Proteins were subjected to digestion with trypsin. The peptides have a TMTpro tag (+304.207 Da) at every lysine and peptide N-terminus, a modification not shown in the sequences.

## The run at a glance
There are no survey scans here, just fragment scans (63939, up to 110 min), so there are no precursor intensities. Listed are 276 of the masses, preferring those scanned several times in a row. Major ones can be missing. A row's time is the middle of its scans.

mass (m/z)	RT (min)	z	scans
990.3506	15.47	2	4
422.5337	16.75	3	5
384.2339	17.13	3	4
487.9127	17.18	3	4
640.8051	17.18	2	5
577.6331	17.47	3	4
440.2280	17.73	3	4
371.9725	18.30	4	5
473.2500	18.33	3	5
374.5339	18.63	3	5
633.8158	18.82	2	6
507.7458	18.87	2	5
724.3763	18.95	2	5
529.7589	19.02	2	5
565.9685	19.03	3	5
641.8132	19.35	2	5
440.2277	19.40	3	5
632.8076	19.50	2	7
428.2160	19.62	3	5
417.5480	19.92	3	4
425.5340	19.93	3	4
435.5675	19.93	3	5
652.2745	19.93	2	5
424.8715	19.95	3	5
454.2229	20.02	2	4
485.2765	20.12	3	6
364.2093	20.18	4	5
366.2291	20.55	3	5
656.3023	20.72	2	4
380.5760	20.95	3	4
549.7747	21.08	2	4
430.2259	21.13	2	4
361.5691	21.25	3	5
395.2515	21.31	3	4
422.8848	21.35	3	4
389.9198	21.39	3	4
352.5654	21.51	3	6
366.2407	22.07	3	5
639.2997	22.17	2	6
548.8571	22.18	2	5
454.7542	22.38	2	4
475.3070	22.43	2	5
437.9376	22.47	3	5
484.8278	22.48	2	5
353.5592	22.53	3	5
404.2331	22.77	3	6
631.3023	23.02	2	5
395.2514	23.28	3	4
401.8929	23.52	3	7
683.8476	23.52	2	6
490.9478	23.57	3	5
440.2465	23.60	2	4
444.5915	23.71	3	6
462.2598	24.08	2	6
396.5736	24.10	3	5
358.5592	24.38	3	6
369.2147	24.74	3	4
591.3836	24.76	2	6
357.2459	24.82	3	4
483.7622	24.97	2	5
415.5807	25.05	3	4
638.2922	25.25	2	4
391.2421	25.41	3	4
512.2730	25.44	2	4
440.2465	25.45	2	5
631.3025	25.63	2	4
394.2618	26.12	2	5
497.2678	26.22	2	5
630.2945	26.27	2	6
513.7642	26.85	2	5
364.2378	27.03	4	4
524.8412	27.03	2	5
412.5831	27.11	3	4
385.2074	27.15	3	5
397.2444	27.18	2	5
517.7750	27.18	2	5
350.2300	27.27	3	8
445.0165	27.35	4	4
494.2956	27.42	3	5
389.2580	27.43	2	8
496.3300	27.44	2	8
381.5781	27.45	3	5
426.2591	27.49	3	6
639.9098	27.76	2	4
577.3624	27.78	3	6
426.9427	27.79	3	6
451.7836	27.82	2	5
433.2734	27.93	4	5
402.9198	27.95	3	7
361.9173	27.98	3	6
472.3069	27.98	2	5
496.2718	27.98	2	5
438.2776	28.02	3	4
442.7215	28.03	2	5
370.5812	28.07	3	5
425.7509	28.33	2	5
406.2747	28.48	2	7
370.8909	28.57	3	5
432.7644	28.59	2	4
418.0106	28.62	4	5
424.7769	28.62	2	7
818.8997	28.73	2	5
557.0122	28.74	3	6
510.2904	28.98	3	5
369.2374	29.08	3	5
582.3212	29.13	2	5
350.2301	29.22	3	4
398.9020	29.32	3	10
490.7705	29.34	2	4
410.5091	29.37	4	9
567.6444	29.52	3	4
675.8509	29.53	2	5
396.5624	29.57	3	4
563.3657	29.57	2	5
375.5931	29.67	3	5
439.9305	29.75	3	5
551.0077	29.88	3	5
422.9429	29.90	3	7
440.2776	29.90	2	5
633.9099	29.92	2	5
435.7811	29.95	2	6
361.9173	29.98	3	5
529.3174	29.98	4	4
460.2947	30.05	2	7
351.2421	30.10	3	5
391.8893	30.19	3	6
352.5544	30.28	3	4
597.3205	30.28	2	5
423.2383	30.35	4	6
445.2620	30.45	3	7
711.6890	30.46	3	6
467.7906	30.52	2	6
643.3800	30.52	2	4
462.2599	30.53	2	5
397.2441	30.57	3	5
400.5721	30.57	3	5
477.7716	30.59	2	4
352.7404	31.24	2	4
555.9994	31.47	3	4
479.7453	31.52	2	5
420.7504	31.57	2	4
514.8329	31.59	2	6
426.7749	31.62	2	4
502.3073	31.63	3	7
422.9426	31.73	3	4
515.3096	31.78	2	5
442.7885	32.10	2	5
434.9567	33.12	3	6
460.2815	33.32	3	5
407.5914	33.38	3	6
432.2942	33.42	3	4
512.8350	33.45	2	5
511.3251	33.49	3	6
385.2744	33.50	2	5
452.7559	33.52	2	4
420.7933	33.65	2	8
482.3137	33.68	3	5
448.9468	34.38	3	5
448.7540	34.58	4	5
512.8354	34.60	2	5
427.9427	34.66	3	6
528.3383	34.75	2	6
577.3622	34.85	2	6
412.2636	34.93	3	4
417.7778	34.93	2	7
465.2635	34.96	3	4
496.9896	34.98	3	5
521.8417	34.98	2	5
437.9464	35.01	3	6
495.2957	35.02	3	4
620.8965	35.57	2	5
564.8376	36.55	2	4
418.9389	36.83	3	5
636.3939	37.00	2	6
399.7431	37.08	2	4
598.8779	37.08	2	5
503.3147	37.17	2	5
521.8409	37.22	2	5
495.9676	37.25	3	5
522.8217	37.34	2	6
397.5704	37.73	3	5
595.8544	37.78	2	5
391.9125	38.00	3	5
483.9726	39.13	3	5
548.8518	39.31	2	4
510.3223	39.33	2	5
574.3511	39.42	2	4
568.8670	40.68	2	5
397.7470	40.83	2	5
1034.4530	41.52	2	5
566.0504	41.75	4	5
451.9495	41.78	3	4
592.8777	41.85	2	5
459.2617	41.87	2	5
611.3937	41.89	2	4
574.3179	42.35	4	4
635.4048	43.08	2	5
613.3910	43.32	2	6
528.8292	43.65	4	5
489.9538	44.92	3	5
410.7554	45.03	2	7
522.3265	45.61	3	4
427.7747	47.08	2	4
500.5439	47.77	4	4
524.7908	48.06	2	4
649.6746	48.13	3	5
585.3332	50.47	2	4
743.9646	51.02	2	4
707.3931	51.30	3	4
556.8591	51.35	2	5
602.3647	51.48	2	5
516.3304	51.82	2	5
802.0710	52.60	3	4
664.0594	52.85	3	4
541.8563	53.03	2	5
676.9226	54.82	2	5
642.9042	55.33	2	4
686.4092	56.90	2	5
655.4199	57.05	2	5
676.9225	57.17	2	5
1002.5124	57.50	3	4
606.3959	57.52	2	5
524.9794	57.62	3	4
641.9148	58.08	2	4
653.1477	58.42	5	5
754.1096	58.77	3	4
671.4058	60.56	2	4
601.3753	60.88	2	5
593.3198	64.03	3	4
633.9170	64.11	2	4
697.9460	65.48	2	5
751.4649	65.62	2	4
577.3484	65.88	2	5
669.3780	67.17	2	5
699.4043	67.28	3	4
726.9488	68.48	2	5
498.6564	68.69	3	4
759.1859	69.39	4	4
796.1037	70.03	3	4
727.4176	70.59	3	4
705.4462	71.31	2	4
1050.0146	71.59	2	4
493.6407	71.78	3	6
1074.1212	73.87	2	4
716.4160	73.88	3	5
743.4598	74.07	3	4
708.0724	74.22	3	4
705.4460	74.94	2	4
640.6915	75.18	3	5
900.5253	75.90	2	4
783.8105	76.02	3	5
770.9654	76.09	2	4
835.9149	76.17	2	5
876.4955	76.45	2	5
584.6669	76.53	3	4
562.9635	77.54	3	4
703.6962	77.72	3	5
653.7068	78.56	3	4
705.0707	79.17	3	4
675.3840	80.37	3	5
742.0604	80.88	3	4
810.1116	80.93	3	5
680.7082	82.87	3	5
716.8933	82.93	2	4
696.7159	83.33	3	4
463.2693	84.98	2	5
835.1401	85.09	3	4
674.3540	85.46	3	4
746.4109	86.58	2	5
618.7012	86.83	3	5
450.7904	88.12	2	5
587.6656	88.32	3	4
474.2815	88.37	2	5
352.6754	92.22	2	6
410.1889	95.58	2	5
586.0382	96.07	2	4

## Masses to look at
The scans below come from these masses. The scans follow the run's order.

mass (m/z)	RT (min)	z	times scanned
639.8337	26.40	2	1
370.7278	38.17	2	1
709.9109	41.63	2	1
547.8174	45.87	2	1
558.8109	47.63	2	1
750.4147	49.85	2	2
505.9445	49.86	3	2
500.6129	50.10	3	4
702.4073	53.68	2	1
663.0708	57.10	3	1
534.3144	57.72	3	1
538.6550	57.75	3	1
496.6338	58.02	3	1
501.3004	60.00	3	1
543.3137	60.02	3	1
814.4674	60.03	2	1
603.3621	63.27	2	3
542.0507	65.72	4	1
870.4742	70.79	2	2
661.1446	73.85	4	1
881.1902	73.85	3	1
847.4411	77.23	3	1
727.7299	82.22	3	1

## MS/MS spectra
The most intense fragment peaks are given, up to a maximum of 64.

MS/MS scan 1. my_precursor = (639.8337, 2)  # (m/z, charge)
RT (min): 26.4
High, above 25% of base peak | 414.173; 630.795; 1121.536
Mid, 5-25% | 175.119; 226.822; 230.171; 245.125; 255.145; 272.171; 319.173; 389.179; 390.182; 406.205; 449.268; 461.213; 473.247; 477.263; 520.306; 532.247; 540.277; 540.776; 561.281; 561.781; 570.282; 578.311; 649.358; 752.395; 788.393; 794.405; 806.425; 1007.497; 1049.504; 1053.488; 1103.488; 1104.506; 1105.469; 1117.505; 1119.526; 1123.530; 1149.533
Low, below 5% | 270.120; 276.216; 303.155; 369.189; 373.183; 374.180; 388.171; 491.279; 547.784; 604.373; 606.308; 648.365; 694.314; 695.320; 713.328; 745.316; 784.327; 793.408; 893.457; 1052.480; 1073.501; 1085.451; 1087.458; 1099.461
Putative peptide: GQ(deam)VSESNPR - medium, 65%
Peak annotations: 175.119 is y1, 255.145 is y2-NH3, 272.171 is y2, 369.189 is y3-NH3, 473.247 is y4, 491.279 is b2, 788.393 is y7, 806.425 is b5, 893.457 is b6, 1007.497 is b7

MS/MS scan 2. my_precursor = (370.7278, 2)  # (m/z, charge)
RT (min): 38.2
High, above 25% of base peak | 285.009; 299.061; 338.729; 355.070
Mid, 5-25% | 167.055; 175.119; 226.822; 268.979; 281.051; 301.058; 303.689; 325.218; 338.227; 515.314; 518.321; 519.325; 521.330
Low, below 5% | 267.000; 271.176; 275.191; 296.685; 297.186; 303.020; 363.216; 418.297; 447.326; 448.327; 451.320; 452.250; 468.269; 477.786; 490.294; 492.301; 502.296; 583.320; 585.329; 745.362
Putative peptide: no confident match

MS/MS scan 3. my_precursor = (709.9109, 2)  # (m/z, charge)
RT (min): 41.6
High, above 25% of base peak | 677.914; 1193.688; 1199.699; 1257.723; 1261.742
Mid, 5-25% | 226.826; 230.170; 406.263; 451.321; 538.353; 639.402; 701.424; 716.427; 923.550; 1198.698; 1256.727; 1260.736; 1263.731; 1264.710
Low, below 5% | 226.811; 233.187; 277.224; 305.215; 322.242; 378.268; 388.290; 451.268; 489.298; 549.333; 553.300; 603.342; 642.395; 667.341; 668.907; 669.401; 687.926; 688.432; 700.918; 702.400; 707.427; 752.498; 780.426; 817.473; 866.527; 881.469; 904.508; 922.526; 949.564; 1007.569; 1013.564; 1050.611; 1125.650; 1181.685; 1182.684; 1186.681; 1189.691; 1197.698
Putative peptide: TM(ox)NITSK - fairly high, 90%
Peak annotations: 305.215 is tag ion, 378.268 is a1, 406.263 is b1, 451.321 is y1, 489.298 is b2-CH4SO, 538.353 is y2, 553.300 is b2, 603.342 is b3-CH4SO, 639.402 is y3, 667.341 is b3, 677.914 is precursor-CH4SO++, 716.427 is b4-CH4SO, 780.426 is b4, 817.473 is b5-CH4SO, 866.527 is y5, 881.469 is b5, 904.508 is b6-CH4SO, 949.564 is y6-CH4SO, 1013.564 is y6

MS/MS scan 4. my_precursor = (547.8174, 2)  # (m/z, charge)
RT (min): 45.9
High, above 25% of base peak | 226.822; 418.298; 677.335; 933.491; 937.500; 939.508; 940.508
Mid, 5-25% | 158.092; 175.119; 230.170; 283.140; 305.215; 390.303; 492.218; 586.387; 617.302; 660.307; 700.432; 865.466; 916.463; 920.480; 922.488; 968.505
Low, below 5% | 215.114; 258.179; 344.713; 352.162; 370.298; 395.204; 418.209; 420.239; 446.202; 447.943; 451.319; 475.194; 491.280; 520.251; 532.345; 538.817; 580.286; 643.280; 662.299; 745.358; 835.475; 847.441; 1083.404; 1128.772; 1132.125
Putative peptide: LPANYGR - fairly high, 95%
Peak annotations: 158.092 is y1-NH3, 175.119 is y1, 215.114 is y2-NH3, 283.140 is PAN internal, 305.215 is tag ion, 390.303 is a1, 395.204 is y3, 418.298 is b1, 446.202 is PANY internal, 492.218 is y4-NH3, 538.817 is precursor-H2O++, 580.286 is y5, 586.387 is b3, 660.307 is y6-NH3, 677.335 is y6, 700.432 is b4

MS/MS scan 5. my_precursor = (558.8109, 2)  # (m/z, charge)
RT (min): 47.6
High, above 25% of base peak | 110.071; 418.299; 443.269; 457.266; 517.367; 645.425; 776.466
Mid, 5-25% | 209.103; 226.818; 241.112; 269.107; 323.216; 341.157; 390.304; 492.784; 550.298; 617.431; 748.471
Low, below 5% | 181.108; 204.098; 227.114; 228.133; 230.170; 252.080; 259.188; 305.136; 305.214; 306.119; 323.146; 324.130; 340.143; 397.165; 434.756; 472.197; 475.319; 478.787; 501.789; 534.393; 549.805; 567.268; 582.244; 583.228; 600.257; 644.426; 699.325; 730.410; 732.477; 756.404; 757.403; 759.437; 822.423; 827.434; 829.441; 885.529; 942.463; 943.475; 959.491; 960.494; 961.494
Putative peptide: IVQMHAN - high, 99%
Peak annotations: 110.071 is imm. H, 181.108 is HA-CO internal, 204.098 is y2, 209.103 is HA internal, 228.133 is VQ internal, 241.112 is MH-CO internal, 269.107 is MH internal, 305.214 is tag ion, 323.146 is y3-H2O, 324.130 is y3-NH3, 340.143 is MHA internal, 341.157 is y3, 390.304 is a1, 397.165 is QMH internal, 418.299 is b1, 457.266 is b5++, 472.197 is y4, 492.784 is b6++, 517.367 is b2, 549.805 is precursor-H2O++, 550.298 is precursor-NH3++, 583.228 is y5-NH3, 600.257 is y5, 617.431 is a3, 645.425 is b3, 699.325 is y6, 748.471 is a4, 759.437 is b4-NH3, 776.466 is b4

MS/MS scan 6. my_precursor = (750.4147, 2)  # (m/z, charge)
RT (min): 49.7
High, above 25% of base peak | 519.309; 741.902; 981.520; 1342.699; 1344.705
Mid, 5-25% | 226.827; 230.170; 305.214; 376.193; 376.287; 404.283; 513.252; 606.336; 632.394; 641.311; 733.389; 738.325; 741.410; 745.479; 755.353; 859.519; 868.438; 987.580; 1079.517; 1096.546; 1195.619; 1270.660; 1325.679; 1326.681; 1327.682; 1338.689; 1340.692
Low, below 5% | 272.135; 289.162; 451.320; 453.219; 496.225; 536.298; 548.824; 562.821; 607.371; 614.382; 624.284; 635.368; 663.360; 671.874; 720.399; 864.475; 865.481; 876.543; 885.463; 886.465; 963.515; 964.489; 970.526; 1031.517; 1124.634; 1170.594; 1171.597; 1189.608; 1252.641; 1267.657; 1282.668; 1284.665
Putative peptide: VDLLNQHSNR - high, 99%
Peak annotations: 272.135 is y2-NH3, 289.162 is y2, 305.214 is tag ion, 376.193 is y3, 376.287 is a1, 404.283 is b1, 496.225 is y4-NH3, 513.252 is y4, 519.309 is b2, 562.821 is b7++, 606.336 is b8++, 614.382 is b3-H2O, 624.284 is y5-NH3, 632.394 is b3, 641.311 is y5, 663.360 is b9++, 738.325 is y6-NH3, 741.410 is precursor-H2O++, 741.902 is precursor-NH3++, 745.479 is b4, 755.353 is y6, 859.519 is b5, 868.438 is y7, 963.515 is y8-H2O, 964.489 is y8-NH3, 981.520 is y8, 987.580 is b6, 1079.517 is y9-NH3, 1096.546 is y9, 1124.634 is b7

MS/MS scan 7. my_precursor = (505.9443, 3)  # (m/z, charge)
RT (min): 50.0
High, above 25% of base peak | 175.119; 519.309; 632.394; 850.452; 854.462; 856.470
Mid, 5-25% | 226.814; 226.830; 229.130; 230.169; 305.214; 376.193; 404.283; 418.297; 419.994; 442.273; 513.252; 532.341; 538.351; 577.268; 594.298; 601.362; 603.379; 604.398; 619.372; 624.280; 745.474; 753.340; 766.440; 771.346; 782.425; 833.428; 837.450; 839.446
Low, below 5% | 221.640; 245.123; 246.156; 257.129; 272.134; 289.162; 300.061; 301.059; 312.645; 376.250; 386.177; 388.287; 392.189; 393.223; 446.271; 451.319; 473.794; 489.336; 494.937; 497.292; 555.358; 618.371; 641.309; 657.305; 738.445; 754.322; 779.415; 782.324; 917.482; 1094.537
Putative peptide: unidentified

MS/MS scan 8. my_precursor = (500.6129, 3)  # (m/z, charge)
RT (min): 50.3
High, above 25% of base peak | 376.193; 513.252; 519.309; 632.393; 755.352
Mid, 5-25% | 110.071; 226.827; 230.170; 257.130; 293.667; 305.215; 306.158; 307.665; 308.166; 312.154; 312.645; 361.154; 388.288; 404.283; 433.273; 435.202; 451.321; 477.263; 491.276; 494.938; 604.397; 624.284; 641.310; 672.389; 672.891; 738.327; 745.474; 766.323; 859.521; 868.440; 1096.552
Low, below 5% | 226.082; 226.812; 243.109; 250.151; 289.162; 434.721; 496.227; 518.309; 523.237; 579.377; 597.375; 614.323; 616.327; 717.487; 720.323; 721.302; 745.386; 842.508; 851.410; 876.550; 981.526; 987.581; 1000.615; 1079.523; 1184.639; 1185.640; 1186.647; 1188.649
Same neutral mass as scan 6, at another charge. Recurring here: that scan's y2, y3, y4, y5, y6, y7, y8 and y9.
Putative peptide: VDLLNQHSNR - high, 99%
Peak annotations: 110.071 is imm. H, 243.109 is NQ internal, 257.130 is y4++, 289.162 is y2, 305.215 is tag ion, 312.154 is y5-H2O++, 312.645 is y5-NH3++, 376.193 is y3, 404.283 is b1, 434.721 is y7++, 494.938 is precursor-NH3+++, 496.227 is y4-NH3, 513.252 is y4, 519.309 is b2, 604.397 is a3, 624.284 is y5-NH3, 632.393 is b3, 641.310 is y5, 717.487 is a4, 738.327 is y6-NH3, 745.474 is b4, 755.352 is y6, 851.410 is y7-NH3, 859.521 is b5, 868.440 is y7, 981.526 is y8, 987.581 is b6, 1079.523 is y9-NH3, 1096.552 is y9

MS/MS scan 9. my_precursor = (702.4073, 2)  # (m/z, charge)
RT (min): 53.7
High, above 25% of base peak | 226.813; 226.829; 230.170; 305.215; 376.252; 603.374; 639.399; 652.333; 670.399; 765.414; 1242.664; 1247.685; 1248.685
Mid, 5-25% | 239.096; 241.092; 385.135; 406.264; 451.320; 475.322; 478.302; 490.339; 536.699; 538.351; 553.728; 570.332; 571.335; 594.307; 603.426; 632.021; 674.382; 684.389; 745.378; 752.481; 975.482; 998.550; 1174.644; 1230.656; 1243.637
Relative to scan 3, the neutral mass is about 15.01 Da lighter. Recurring here: that scan's b1, y1, y2 and y3. Moved by the same mass: scan 3's b3 to 652.333, b4 to 765.414, y6 to 998.550.
Putative peptide: TMN(deam)ITSK - high, 98%
Peak annotations: 305.215 is tag ion, 406.264 is b1, 451.320 is y1, 538.351 is y2, 639.399 is y3, 652.333 is b3, 752.481 is y4, 765.414 is b4, 998.550 is y6

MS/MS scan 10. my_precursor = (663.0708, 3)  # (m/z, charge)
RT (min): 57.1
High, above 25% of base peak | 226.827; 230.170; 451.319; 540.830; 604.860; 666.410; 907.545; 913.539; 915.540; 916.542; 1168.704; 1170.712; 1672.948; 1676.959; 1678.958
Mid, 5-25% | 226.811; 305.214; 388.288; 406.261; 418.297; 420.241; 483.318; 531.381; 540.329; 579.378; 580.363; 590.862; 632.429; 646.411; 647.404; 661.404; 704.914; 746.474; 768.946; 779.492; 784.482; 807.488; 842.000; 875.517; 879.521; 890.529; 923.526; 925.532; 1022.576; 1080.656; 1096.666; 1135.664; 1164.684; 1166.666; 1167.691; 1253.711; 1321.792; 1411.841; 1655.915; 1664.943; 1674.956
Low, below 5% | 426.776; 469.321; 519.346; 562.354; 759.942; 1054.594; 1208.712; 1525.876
Putative peptide: DKLDQLSQK - high, 99%
Peak annotations: 305.214 is tag ion, 420.241 is b1, 426.776 is b2++, 451.319 is y1, 483.318 is b3++, 540.830 is b4++, 562.354 is y2-NH3, 579.378 is y2, 604.860 is b5++, 661.404 is b6++, 666.410 is y3, 704.914 is b7++, 759.942 is b8-H2O++, 768.946 is b8++, 779.492 is y4, 784.482 is y8++, 890.529 is y5-NH3, 907.545 is y5, 1022.576 is y6, 1080.656 is b4, 1135.664 is y7, 1208.712 is b5, 1321.792 is b6

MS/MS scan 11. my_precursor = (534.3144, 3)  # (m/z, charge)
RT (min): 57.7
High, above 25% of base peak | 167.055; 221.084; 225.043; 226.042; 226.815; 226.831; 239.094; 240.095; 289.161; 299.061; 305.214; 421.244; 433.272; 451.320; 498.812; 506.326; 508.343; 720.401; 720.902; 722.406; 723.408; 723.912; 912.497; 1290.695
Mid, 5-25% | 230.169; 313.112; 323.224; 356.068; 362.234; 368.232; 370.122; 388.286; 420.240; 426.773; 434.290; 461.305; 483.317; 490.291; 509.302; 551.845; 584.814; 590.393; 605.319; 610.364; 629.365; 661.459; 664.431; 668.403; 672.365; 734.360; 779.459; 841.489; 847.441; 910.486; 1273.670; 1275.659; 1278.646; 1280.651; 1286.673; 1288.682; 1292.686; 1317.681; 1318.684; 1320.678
Putative peptide: NADELFRK - fairly high, 90%
Peak annotations: 305.214 is tag ion, 434.290 is y4++, 451.320 is y1, 490.291 is b2, 498.812 is y5++, 590.393 is y2-NH3, 605.319 is b3, 734.360 is b4, 847.441 is b5

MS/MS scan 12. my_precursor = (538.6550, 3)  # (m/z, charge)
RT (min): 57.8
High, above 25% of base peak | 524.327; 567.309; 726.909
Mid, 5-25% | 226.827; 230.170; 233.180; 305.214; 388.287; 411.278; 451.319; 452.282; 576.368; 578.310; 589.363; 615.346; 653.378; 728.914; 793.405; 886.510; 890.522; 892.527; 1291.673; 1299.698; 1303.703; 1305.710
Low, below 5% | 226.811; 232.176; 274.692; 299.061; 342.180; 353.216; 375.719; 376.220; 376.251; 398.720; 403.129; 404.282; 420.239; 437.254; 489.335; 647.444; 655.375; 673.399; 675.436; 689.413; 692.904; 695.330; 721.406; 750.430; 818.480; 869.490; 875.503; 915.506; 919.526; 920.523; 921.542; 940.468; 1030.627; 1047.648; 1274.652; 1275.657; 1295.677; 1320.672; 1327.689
Putative peptide: FDPETIRK - fairly high, 85%
Peak annotations: 305.214 is tag ion, 411.278 is y4++, 451.319 is y1, 452.282 is b1, 524.327 is y6++, 567.309 is b2, 793.405 is b4, 1030.627 is y6-NH3, 1047.648 is y6

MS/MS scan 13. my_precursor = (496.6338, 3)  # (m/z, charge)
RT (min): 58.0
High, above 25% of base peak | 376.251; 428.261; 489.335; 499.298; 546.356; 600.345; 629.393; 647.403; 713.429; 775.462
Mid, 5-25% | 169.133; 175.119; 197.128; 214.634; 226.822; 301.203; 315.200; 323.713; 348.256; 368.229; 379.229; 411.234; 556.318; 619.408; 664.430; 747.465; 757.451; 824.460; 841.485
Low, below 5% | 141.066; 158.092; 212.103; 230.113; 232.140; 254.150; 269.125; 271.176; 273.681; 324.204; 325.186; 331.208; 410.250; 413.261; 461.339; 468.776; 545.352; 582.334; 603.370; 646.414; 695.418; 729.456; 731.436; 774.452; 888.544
Putative peptide: ALGTQITAPVGR - high, 99%
Peak annotations: 158.092 is y1-NH3, 169.133 is PV-CO internal, 175.119 is y1, 197.128 is PV internal, 212.103 is TQ-H2O internal, 214.634 is y4++, 230.113 is TQ internal, 232.140 is y2, 254.150 is PVG internal, 325.186 is APVG internal, 331.208 is y3, 348.256 is a1, 376.251 is b1, 410.250 is y4-H2O, 411.234 is y4-NH3, 428.261 is y4, 461.339 is a2, 489.335 is b2, 499.298 is y5, 546.356 is b3, 582.334 is y6-H2O, 600.345 is y6, 619.408 is a4, 629.393 is b4-H2O, 647.403 is b4, 695.418 is y7-H2O, 713.429 is y7, 747.465 is a5, 757.451 is b5-H2O, 775.462 is b5, 824.460 is y8-NH3, 841.485 is y8, 888.544 is b6

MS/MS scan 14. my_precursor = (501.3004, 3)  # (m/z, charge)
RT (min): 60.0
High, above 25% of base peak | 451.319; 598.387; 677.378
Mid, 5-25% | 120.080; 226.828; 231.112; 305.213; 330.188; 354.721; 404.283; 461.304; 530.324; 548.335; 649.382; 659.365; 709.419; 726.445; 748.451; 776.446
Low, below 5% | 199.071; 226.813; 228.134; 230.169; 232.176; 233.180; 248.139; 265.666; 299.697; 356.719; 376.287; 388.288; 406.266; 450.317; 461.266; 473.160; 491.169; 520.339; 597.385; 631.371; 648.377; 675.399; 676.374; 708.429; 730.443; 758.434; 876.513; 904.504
Putative peptide: VGSEVQFK - high, 99%
Peak annotations: 120.080 is imm. F, 228.134 is VQ internal, 299.697 is y2++, 305.213 is tag ion, 376.287 is a1, 404.283 is b1, 451.319 is y1, 461.304 is b2, 520.339 is a3, 530.324 is b3-H2O, 548.335 is b3, 598.387 is y2, 649.382 is a4, 659.365 is b4-H2O, 677.378 is b4, 709.419 is y3-NH3, 726.445 is y3, 748.451 is a5, 758.434 is b5-H2O, 776.446 is b5, 876.513 is a6, 904.504 is b6

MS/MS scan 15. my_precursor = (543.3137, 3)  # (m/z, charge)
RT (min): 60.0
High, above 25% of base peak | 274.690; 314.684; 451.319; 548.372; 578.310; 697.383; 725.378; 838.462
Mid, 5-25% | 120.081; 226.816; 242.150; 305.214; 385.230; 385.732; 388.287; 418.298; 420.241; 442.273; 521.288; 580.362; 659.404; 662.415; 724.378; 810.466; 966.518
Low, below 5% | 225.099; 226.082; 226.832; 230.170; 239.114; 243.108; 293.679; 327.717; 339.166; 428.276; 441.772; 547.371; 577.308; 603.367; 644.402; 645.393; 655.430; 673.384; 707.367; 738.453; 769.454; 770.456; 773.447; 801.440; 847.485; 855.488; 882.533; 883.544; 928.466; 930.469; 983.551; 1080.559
Putative peptide: DTGFLQNPK - high, 99%
Peak annotations: 120.081 is imm. F, 242.150 is LQ internal, 243.108 is QN internal, 274.690 is y2++, 305.214 is tag ion, 420.241 is b1, 451.319 is y1, 521.288 is b2, 548.372 is y2, 578.310 is b3, 644.402 is y3-H2O, 645.393 is y3-NH3, 662.415 is y3, 697.383 is a4, 707.367 is b4-H2O, 725.378 is b4, 773.447 is y4-NH3, 810.466 is a5, 838.462 is b5, 966.518 is b6, 1080.559 is b7

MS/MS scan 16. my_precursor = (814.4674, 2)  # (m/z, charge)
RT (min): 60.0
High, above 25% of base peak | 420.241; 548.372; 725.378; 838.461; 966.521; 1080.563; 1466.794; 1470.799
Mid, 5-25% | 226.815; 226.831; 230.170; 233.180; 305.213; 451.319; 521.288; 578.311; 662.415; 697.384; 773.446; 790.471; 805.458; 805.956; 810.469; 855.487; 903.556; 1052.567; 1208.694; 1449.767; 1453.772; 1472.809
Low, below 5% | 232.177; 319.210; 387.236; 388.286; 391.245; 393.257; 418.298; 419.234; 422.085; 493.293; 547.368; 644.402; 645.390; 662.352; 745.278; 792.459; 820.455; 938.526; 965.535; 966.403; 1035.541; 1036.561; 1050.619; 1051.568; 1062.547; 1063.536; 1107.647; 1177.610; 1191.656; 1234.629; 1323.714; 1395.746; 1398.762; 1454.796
Same neutral mass as scan 15, at another charge and at about the same time. Recurring here: scan 15's b3, b4, b5, b6, b7, y1, y2 and y3.
Putative peptide: DTGFLQNPK - high, 99%
Peak annotations: 305.213 is tag ion, 420.241 is b1, 451.319 is y1, 493.293 is a2, 521.288 is b2, 548.372 is y2, 578.311 is b3, 644.402 is y3-H2O, 645.390 is y3-NH3, 662.415 is y3, 697.384 is a4, 725.378 is b4, 773.446 is y4-NH3, 790.471 is y4, 805.458 is precursor-H2O++, 805.956 is precursor-NH3++, 810.469 is a5, 820.455 is b5-H2O, 838.461 is b5, 903.556 is y5, 938.526 is a6, 966.521 is b6, 1050.619 is y6, 1052.567 is a7, 1062.547 is b7-H2O, 1063.536 is b7-NH3, 1080.563 is b7, 1107.647 is y7, 1177.610 is b8, 1208.694 is y8

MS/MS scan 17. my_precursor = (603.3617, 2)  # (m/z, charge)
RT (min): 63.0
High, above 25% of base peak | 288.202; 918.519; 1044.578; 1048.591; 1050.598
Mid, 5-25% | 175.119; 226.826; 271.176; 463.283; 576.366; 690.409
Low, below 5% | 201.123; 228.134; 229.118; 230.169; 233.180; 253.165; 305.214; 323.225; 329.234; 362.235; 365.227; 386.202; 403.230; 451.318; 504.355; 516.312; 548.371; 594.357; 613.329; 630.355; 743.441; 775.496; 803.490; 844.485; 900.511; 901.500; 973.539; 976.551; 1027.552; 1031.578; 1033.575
Putative peptide: GTLNLDLR - high, 99%
Peak annotations: 175.119 is y1, 201.123 is LD-CO internal, 228.134 is LN internal, 229.118 is LD internal, 271.176 is y2-NH3, 288.202 is y2, 305.214 is tag ion, 362.235 is b1, 386.202 is y3-NH3, 403.230 is y3, 463.283 is b2, 516.312 is y4, 548.371 is a3, 576.366 is b3, 594.357 is precursor-H2O++, 613.329 is y5-NH3, 630.355 is y5, 690.409 is b4, 743.441 is y6, 775.496 is a5, 803.490 is b5, 844.485 is y7, 900.511 is b6-H2O, 901.500 is b6-NH3, 918.519 is b6

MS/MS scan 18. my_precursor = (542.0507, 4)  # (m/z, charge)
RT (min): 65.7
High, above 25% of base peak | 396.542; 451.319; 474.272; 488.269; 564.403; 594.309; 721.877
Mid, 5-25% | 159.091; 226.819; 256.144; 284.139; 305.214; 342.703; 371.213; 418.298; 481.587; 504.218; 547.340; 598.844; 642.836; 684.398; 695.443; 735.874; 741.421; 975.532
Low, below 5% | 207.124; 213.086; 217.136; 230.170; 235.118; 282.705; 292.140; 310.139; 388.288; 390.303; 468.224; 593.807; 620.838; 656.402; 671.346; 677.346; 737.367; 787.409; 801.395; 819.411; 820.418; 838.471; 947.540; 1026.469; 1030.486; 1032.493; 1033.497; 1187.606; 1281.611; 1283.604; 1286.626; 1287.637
Putative peptide: LEHGPHPDPWMLK - high, 99%
Peak annotations: 159.091 is imm. W, 207.124 is PH-CO internal, 213.086 is PD internal, 235.118 is PH internal, 256.144 is PW-CO internal, 282.705 is y2++, 284.139 is PW internal, 292.140 is HGP internal, 305.214 is tag ion, 310.139 is PDP internal, 342.703 is b3++, 371.213 is b4++, 390.303 is a1, 396.542 is b8+++, 418.298 is b1, 451.319 is y1, 488.269 is b6++, 547.340 is b2, 564.403 is y2, 594.309 is b8++, 642.836 is b9++, 656.402 is a3, 684.398 is b3, 695.443 is y3, 735.874 is b10++, 741.421 is b4, 801.395 is b11++, 838.471 is b5, 947.540 is a6, 975.532 is b6, 1187.606 is b8

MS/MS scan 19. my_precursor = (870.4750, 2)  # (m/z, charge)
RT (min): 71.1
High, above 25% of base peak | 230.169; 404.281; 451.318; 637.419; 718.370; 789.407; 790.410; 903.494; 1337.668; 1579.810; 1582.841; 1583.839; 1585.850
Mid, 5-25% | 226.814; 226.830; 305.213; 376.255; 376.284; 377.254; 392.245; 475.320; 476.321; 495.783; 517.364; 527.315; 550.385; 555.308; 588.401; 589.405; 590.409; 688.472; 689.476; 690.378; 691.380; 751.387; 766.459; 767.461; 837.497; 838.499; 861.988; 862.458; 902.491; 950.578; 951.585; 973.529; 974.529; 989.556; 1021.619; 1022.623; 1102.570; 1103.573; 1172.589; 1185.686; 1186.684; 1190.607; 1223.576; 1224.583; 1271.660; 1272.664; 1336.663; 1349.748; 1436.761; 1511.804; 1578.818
Putative peptide: VLSQQEFMQVAR - fairly high, 90%
Peak annotations: 305.213 is tag ion, 376.284 is a1, 404.281 is b1, 517.364 is b2, 751.387 is y6, 989.556 is b6, 1223.576 is y10, 1336.663 is y11
Looks chimeric with: SYYALAESVK (2+, m/z 870.00): 451.318 is y1, 550.385 is y2, 555.308 is b2, 637.419 is y3, 718.370 is b3, 766.459 is y4, 789.407 is b4, 837.497 is y5, 902.491 is b5, 950.578 is y6, 973.529 is b6, 1021.619 is y7, 1102.570 is b7

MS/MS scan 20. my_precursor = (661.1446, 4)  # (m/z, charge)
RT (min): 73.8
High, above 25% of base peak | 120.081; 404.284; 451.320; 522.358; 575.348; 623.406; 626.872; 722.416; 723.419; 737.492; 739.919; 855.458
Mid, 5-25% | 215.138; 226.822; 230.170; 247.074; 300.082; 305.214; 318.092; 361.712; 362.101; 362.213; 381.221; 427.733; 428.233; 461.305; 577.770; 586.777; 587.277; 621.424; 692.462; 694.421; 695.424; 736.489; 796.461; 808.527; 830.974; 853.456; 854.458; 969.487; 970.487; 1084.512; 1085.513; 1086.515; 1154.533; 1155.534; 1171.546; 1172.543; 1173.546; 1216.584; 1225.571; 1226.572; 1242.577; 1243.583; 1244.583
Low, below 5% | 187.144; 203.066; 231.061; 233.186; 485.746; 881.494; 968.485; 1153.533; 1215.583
Putative peptide: KALDSEPELSTAVAGLK - fairly high, 90%
Peak annotations: 305.214 is tag ion, 451.320 is y1, 621.424 is y3, 626.872 is b6++, 692.462 is y4, 739.919 is b8++, 796.461 is b9++, 830.974 is b10-H2O++, 881.494 is b11-H2O++
Looks chimeric with: VGNFMDDSAITAK (3+, m/z 659.69): 461.305 is b2, 522.358 is y2, 575.348 is b3, 623.406 is y3, 722.416 is b4, 736.489 is y4, 853.456 is b5, 968.485 is b6

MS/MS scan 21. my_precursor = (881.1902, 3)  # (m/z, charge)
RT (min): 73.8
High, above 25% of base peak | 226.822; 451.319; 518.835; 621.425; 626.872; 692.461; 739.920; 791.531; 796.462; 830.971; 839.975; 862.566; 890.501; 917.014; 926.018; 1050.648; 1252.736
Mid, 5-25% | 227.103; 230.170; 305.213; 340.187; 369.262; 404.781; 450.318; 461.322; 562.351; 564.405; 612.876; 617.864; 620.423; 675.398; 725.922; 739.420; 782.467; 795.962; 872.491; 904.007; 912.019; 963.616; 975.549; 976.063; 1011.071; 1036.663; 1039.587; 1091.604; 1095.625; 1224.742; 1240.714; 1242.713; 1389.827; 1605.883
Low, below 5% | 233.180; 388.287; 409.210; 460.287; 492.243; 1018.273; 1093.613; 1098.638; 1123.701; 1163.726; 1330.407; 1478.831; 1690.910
The same neutral mass as scan 20, at another charge and at about the same time. Recurring here: that scan's b6++, b8++, b9++, y1, y3 and y4.
Putative peptide: KALDSEPELSTAVAGLK - high, 99%
Peak annotations: 227.103 is EP internal, 305.213 is tag ion, 340.187 is PEL internal, 369.262 is b1++, 404.781 is b2++, 451.319 is y1, 461.322 is b3++, 518.835 is b4++, 562.351 is b5++, 564.405 is y2, 617.864 is b6-H2O++, 621.425 is y3, 626.872 is b6++, 675.398 is b7++, 692.461 is y4, 739.920 is b8++, 791.531 is y5, 796.462 is b9++, 830.971 is b10-H2O++, 839.975 is b10++, 862.566 is y6, 890.501 is b11++, 917.014 is b12-H2O++, 926.018 is b12++, 963.616 is y7, 975.549 is b13++, 1011.071 is b14++, 1036.663 is b4, 1039.587 is b15++, 1050.648 is y8, 1123.701 is b5, 1163.726 is y9, 1224.742 is a6, 1252.736 is b6, 1389.827 is y11, 1478.831 is b8

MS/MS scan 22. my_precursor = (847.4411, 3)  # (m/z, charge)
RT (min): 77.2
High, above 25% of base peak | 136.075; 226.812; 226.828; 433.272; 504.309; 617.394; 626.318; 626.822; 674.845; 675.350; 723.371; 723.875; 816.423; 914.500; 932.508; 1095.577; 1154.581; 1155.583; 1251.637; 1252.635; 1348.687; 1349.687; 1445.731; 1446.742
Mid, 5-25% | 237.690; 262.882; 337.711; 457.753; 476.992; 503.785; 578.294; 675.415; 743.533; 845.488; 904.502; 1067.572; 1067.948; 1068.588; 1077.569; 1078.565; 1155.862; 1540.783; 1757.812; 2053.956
Putative peptide: QALGGGGSYPPPPSYGSVELFR - fairly high, 90%
Peak annotations: 136.075 is imm. Y, 433.272 is b1, 504.309 is b2, 617.394 is b3, 626.318 is y11++, 626.822 is y11++ isotope, 674.845 is y12++, 723.371 is y13++, 723.875 is y13++ isotope, 914.500 is b8-H2O, 932.508 is b8, 1067.572 is a9, 1077.569 is b9-H2O, 1078.565 is b9-H2O isotope, 1095.577 is b9, 1154.581 is y10, 1155.583 is y10 isotope, 1251.637 is y11, 1252.635 is y11 isotope, 1348.687 is y12, 1349.687 is y12 isotope, 1445.731 is y13, 1446.742 is y13 isotope

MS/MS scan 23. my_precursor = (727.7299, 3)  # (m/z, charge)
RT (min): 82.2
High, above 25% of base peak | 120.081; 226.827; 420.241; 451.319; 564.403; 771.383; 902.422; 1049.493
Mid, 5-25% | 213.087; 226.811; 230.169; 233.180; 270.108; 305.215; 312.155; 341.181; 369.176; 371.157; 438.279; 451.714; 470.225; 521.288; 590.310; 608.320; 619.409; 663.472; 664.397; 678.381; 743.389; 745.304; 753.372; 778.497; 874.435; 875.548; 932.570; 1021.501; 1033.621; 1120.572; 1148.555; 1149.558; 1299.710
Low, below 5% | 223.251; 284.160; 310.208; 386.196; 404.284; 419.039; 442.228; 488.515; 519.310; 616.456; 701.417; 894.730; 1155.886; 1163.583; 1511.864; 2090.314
Putative peptide: N(deam)TSYMFVTGPDVIK - high, 99%
Peak annotations: 120.081 is imm. F, 213.087 is PD internal, 270.108 is GPD internal, 305.215 is tag ion, 312.155 is PDV internal, 369.176 is GPDV internal, 371.157 is TGPD internal, 420.241 is b1, 438.279 is y5++, 451.319 is y1, 521.288 is b2, 564.403 is y2, 590.310 is b3-H2O, 608.320 is b3, 663.472 is y3, 743.389 is a4, 753.372 is b4-H2O, 771.383 is b4, 778.497 is y4, 875.548 is y5, 902.422 is b5, 932.570 is y6, 1021.501 is a6, 1033.621 is y7, 1049.493 is b6, 1148.555 is b7, 1149.558 is b7 isotope

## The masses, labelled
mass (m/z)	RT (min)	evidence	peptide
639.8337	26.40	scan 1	GQ(deam)VSESNPR (uncertain)
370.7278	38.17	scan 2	unlabelled
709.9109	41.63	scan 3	TM(ox)NITSK
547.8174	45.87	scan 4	LPANYGR
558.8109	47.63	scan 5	IVQMHAN
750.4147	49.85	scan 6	VDLLNQHSNR
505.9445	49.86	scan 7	unlabelled
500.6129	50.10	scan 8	VDLLNQHSNR
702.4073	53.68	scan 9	TMN(deam)ITSK
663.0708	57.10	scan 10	DKLDQLSQK
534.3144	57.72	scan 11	NADELFRK
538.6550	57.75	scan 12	FDPETIRK
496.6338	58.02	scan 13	ALGTQITAPVGR
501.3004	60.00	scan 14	VGSEVQFK
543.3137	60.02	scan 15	DTGFLQNPK
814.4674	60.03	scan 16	DTGFLQNPK
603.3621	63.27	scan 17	GTLNLDLR
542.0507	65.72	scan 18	LEHGPHPDPWMLK
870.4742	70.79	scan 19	VLSQQEFMQVAR
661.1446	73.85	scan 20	KALDSEPELSTAVAGLK
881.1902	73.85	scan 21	KALDSEPELSTAVAGLK
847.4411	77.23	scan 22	QALGGGGSYPPPPSYGSVELFR
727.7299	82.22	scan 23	N(deam)TSYMFVTGPDVIK